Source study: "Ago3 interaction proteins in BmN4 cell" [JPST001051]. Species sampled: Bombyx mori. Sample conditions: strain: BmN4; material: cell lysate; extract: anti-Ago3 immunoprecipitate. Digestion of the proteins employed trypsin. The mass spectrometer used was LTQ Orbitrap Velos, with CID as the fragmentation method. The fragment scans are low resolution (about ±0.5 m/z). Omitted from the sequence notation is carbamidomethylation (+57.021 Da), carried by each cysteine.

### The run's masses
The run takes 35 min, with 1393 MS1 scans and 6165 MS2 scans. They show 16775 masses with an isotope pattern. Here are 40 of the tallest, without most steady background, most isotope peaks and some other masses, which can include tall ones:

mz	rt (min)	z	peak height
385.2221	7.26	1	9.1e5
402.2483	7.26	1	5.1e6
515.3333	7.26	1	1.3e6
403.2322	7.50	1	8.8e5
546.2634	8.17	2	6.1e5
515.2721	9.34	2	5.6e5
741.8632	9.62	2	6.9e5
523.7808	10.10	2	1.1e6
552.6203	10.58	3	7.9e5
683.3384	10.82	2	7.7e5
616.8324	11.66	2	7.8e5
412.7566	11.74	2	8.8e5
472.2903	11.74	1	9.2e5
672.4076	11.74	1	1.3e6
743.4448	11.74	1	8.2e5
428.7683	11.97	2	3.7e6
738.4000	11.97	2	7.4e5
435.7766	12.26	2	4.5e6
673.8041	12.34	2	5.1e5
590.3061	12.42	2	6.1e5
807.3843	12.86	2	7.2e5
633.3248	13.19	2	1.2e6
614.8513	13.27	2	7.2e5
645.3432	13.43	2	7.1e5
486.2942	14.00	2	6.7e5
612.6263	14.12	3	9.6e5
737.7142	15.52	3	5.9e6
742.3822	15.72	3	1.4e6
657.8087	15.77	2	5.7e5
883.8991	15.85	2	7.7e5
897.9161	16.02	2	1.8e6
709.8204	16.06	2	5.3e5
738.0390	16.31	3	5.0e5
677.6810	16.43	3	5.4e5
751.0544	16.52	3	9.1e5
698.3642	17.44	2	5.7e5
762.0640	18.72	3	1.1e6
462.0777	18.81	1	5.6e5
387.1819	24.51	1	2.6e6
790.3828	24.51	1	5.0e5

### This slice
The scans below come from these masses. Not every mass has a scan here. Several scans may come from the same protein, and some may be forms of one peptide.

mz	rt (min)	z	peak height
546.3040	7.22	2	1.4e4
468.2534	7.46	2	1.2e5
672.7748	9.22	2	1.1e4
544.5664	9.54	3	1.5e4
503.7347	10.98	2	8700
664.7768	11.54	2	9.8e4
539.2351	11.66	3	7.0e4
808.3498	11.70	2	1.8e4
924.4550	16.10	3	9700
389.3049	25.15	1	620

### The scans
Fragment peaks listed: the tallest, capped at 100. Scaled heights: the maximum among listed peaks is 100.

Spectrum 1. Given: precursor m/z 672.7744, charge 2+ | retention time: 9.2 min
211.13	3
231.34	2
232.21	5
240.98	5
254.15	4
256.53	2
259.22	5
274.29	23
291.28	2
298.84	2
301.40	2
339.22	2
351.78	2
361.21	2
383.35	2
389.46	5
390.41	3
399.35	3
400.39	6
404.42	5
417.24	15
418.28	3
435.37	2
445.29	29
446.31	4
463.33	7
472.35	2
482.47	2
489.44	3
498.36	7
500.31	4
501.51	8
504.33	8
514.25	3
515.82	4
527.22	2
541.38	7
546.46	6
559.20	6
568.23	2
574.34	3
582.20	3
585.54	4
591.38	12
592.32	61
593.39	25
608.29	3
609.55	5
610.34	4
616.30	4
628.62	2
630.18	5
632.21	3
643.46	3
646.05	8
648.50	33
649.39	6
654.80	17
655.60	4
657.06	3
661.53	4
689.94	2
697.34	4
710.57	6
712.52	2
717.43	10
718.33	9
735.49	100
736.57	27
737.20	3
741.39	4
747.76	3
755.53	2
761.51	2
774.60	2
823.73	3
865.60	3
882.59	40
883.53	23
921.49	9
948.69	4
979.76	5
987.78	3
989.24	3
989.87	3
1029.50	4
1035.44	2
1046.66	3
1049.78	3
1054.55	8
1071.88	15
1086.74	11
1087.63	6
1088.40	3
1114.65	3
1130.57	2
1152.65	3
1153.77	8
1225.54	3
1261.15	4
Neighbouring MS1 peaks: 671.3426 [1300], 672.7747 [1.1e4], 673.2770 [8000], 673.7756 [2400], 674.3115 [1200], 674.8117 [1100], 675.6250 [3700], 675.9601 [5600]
Proposed sequence: EEGFM[+15.9949]SGSDDVR
Confidence: secure, 99%
From: RRM domain-containing protein (A0A8R2HN38)
Peak labels:
mz,ion
259.22,b2
274.29,y2
389.46,y3
435.37,a4
445.29,b4-H2O
463.33,b4
504.33,y4
574.34,y5-NH3
591.38,y5
592.32,b5-H2O
593.39,b5-H2O M+1
648.50,y6
649.39,y6 M+1
697.34,b6
717.43,y7-H2O
735.49,y7
736.57,y7 M+1
882.59,y8
883.53,y8 M+1
1029.50,y9
1086.74,y10
1087.63,y10 M+1
1152.65,b11-H2O

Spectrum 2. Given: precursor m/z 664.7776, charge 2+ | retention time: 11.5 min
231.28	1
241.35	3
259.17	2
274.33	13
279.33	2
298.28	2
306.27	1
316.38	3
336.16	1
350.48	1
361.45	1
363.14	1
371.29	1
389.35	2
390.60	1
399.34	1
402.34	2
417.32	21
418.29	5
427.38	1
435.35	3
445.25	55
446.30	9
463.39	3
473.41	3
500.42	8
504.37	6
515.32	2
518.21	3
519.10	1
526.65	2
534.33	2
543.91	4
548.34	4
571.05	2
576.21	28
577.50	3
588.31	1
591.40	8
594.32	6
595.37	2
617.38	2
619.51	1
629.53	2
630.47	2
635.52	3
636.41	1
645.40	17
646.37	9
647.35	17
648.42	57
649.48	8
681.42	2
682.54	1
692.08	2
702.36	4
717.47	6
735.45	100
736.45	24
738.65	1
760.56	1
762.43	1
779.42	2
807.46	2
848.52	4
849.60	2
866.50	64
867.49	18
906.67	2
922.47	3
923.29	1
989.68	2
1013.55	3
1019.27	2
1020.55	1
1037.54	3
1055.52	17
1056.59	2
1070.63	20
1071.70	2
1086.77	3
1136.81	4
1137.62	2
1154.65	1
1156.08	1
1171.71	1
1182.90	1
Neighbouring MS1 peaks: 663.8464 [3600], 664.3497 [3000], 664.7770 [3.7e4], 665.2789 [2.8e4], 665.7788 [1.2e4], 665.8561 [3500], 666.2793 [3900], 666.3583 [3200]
Against scan 1, this peptide measures about 15.99 Da lighter. Recurring here: that scan's b4, y2, y3, y4, y5, y6 and y7. Shifted by that mass: scan 1's b6 to 681.42, y8 to 866.50, y9 to 1013.55, y10 to 1070.63.
Proposed sequence: EEGFMSGSDDVR
Confidence: secure, 99%
From: RRM domain-containing protein (A0A8R2HN38)
Peak labels:
mz,ion
274.33,y2
389.35,y3
435.35,a4
445.25,b4-H2O
446.30,b4-H2O M+1
463.39,b4
504.37,y4
576.21,b5-H2O
591.40,y5
594.32,b5
595.37,b5 M+1
648.42,y6
649.48,y6 M+1
681.42,b6
682.54,b6 M+1
717.47,y7-H2O
735.45,y7
736.45,y7 M+1
848.52,y8-H2O
849.60,y8-H2O M+1
866.50,y8
867.49,y8 M+1
922.47,b9-H2O
923.29,b9-H2O M+1
1013.55,y9
1037.54,b10-H2O
1055.52,b10
1056.59,b10 M+1
1070.63,y10
1071.70,y10 M+1

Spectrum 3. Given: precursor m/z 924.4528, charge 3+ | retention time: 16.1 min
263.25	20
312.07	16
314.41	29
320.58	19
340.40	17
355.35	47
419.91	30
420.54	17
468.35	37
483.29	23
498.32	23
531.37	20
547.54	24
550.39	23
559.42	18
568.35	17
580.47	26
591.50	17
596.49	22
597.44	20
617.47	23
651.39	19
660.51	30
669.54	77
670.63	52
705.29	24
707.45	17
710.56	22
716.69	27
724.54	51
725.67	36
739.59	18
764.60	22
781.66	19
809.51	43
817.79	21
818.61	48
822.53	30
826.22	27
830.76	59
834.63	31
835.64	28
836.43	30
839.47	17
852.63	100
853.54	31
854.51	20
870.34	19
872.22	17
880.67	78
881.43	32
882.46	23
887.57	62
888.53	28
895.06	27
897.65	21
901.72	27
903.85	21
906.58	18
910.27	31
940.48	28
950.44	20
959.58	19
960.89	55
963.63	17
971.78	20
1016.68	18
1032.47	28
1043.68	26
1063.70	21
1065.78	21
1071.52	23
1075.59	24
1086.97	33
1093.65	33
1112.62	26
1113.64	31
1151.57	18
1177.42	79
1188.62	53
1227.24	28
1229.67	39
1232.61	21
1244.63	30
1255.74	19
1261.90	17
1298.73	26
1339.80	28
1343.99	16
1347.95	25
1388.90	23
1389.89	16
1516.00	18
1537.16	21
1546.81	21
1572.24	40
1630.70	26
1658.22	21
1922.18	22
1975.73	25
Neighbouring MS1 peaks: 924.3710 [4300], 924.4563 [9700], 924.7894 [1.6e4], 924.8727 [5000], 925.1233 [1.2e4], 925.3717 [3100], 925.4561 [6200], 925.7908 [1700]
Proposed sequence: LPEQQQQPGSQGQEHETTVHIVGPF
Confidence: secure, 99%
From: RRM domain-containing protein (A0A8R2HN38)
Peak labels:
mz,ion
263.25,y2
340.40,b3
468.35,b4
596.49,b5
669.54,y6
707.45,b6-NH3
724.54,b6
834.63,b7-H2O
852.63,b7
853.54,b7 M+1
901.72,b16^2+
960.89,y18^2+
1075.59,b10-H2O
1093.65,b10
1177.42,b21^2+

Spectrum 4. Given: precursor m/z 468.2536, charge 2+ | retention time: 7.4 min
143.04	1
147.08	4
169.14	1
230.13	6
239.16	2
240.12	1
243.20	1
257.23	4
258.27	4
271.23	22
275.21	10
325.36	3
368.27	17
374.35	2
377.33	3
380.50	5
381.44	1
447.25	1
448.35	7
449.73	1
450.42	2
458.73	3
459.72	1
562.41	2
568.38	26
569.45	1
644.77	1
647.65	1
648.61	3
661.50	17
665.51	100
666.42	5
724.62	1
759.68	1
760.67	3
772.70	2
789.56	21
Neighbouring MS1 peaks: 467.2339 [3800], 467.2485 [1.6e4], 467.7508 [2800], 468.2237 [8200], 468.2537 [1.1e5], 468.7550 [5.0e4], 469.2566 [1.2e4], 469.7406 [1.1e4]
Proposed sequence: AAQPPPVQQ
Confidence: secure, 99%
From: RRM domain-containing protein (A0A8R2HN38)
Peak labels:
mz,ion
147.08,y1
257.23,y2-H2O
258.27,y2-NH3
271.23,b3
275.21,y2
368.27,b4
374.35,y3
448.35,b5-NH3
562.41,b6
568.38,y5
569.45,y5 M+1
661.50,b7
665.51,y6
666.42,y6 M+1
789.56,b8

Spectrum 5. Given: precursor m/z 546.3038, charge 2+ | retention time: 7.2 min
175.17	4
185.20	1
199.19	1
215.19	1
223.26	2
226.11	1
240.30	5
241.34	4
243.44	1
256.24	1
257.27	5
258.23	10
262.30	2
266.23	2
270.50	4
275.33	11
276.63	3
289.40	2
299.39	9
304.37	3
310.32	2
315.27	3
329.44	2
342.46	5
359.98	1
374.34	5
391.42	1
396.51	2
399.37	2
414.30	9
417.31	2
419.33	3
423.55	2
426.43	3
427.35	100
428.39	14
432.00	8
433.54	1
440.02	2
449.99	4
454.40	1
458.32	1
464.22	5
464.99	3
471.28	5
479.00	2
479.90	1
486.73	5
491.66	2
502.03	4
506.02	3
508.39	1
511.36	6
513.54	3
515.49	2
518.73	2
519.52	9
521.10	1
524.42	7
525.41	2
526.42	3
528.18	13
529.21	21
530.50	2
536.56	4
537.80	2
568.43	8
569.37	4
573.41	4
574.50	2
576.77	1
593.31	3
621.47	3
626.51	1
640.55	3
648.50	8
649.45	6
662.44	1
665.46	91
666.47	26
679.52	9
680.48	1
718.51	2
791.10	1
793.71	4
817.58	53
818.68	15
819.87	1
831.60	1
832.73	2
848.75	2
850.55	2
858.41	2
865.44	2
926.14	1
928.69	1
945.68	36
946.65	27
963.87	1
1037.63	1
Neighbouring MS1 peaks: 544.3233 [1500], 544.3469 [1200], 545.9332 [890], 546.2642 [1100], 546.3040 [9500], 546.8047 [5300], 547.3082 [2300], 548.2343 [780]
Relative to scan 4, this peptide measures about 156.10 Da heavier. Shared peaks include scan 4's y2, y3, y5 and y6. Shifted by that mass: that scan's b3 to 427.35 (b4 here), b4 to 524.42 (b5 here), b6 to 718.51 (b7 here), b7 to 817.58 (b8 here), b8 to 945.68 (b9 here).
Proposed sequence: RAAQPPPVQQ
Confidence: secure, 99%
From: RRM domain-containing protein (A0A8R2HN38)
Peak labels:
mz,ion
257.27,y2-H2O
258.23,y2-NH3
275.33,y2
299.39,b3
374.34,y3
427.35,b4
428.39,b4 M+1
471.28,y4
524.42,b5
525.41,b5 M+1
568.43,y5
621.47,b6
648.50,y6-NH3
665.46,y6
666.47,y6 M+1
718.51,b7
817.58,b8
818.68,b8 M+1
945.68,b9
946.65,b9 M+1

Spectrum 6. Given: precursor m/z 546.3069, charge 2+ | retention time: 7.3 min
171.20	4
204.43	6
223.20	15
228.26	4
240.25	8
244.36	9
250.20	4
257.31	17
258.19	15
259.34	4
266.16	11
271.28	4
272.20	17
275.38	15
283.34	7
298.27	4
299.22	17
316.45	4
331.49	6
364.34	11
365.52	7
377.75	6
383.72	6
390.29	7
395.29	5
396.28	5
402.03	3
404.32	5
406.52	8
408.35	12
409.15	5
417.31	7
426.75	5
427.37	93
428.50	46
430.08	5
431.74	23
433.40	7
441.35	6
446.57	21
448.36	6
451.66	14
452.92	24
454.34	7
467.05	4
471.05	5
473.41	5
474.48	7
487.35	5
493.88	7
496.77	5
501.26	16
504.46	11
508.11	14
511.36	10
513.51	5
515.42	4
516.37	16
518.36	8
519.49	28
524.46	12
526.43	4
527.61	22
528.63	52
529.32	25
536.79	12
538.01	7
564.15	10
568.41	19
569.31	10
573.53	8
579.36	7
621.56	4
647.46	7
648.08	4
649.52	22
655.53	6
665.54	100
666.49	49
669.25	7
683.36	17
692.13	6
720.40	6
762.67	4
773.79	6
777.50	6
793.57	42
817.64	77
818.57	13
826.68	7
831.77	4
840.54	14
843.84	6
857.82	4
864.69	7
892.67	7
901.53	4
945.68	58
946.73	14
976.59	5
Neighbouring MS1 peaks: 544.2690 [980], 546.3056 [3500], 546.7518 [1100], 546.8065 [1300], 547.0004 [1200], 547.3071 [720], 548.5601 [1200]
The same precursor as scan 5 and at about the same time. The peaks in common include scan 5's b4, b5, b6, b8, b9, y2, y5 and y6.
Proposed sequence: RAAQPPPVQQ
Confidence: probable, 90%
From: RRM domain-containing protein (A0A8R2HN38)
Peak labels:
mz,ion
228.26,b2
257.31,y2-H2O
271.28,a3
275.38,y2
299.22,b3
427.37,b4
454.34,y4-NH3
524.46,b5
568.41,y5
621.56,b6
665.54,y6
666.49,y6 M+1
793.57,y7
817.64,b8
818.57,b8 M+1
864.69,y8
945.68,b9
946.73,b9 M+1

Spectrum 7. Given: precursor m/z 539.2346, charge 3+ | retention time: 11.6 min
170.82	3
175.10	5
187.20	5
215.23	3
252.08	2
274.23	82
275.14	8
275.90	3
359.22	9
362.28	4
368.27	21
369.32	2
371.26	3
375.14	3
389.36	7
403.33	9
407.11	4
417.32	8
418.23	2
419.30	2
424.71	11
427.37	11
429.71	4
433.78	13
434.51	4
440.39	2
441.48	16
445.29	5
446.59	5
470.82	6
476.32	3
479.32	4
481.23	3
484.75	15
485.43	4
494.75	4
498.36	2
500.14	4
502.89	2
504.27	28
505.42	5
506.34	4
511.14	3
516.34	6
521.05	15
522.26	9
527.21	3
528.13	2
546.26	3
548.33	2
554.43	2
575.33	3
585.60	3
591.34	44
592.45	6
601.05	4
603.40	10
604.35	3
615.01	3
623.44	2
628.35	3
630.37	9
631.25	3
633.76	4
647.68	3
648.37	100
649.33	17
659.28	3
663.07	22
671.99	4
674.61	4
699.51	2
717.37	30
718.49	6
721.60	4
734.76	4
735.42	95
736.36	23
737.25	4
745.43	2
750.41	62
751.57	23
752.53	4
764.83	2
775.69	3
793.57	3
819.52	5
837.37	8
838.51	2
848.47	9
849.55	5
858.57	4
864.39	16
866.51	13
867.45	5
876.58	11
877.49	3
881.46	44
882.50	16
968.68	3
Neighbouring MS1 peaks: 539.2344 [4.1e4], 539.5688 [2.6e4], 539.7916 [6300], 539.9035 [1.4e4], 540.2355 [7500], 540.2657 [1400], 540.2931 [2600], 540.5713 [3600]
Against scan 2, the neutral mass is about 287.14 Da heavier. Recurring here: scan 2's y2, y4, y5, y6, y7 and y8. Shifted by that mass: scan 2's b4 to 750.41 (b6 here), b5 to 881.46 (b7 here).
Proposed sequence: MREEGFMSGSDDVR
Confidence: secure, 99%
From: RRM domain-containing protein (A0A8R2HN38)
Peak labels:
mz,ion
175.10,y1
274.23,y2
359.22,y7-H2O^2+
368.27,y7^2+
371.26,y3-H2O
417.32,b3
418.23,b3 M+1
424.71,y8-H2O^2+
433.78,y8^2+
441.48,b7^2+
484.75,b8^2+
504.27,y4
505.42,y4 M+1
546.26,b4
591.34,y5
592.45,y5 M+1
603.40,b5
604.35,b5 M+1
630.37,y6-H2O
631.25,y6-H2O M+1
648.37,y6
649.33,y6 M+1
663.07,b12-H2O^2+
735.42,y7
736.36,y7 M+1
750.41,b6
751.57,b6 M+1
848.47,y8-H2O
849.55,y8-H2O M+1
864.39,b7-NH3
866.51,y8
867.45,y8 M+1
881.46,b7
882.50,b7 M+1

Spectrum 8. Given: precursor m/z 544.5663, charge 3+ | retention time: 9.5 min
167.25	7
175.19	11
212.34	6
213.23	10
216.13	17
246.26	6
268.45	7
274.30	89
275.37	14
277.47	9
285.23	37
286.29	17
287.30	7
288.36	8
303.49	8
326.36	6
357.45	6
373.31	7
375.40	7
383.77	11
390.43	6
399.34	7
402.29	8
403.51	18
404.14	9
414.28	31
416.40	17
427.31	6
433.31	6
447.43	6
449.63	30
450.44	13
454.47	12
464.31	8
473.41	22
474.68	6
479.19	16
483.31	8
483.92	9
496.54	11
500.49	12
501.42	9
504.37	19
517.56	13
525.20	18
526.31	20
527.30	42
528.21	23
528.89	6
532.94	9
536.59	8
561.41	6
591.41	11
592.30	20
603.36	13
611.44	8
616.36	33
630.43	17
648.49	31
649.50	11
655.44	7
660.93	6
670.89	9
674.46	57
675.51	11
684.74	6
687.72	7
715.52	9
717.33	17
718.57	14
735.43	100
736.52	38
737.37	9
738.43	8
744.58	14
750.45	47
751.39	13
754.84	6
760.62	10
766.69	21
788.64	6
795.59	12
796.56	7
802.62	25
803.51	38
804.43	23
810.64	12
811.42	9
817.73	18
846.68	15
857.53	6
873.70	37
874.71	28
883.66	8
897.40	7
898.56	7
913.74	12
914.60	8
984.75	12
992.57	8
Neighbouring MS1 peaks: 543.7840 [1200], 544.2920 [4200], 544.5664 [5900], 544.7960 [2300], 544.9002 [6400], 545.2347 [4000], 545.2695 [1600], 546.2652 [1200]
Against scan 7, this peptide measures about 16.00 Da heavier. The peaks in common include scan 7's b5, b6, y1, y2, y4, y5, y6 and y7. Shifted by that mass, divided by the ion's charge: that scan's b7 to 897.40, b7^2+ to 449.63.
Proposed sequence: MREEGFM[+15.9949]SGSDDVR
Confidence: favoured, 80%
Other candidates: M[+15.9949]REEGFMSGSDDVR (outside chance, 15%)
From: RRM domain-containing protein (A0A8R2HN38)
Peak labels (first sequence):
mz,ion
175.19,y1
274.30,y2
399.34,b3-H2O
449.63,b7^2+
483.92,b8-H2O^2+
504.37,y4
591.41,y5
603.36,b5
630.43,y6-H2O
648.49,y6
649.50,y6 M+1
670.89,b12-H2O^2+
735.43,y7
736.52,y7 M+1
750.45,b6
751.39,b6 M+1
897.40,b7

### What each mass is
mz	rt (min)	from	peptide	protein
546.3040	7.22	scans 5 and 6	RAAQPPPVQQ	RRM domain-containing protein (A0A8R2HN38)
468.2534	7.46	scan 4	AAQPPPVQQ	RRM domain-containing protein (A0A8R2HN38)
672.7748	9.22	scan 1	EEGFM[+15.9949]SGSDDVR	RRM domain-containing protein (A0A8R2HN38)
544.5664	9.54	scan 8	MREEGFM[+15.9949]SGSDDVR (site uncertain)	RRM domain-containing protein (A0A8R2HN38)
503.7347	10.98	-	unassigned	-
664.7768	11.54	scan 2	EEGFMSGSDDVR	RRM domain-containing protein (A0A8R2HN38)
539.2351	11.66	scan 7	MREEGFMSGSDDVR	RRM domain-containing protein (A0A8R2HN38)
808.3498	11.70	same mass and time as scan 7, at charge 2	MREEGFMSGSDDVR	RRM domain-containing protein (A0A8R2HN38)
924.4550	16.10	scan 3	LPEQQQQPGSQGQEHETTVHIVGPF	RRM domain-containing protein (A0A8R2HN38)
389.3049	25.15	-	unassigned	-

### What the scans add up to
- Scans 1, 2, 3, 4, 5, 6, 7 and 8: 5 peptides of RRM domain-containing protein (A0A8R2HN38). These scans cover residues 509-522, 558-582 and 606-615 of its 615 residues.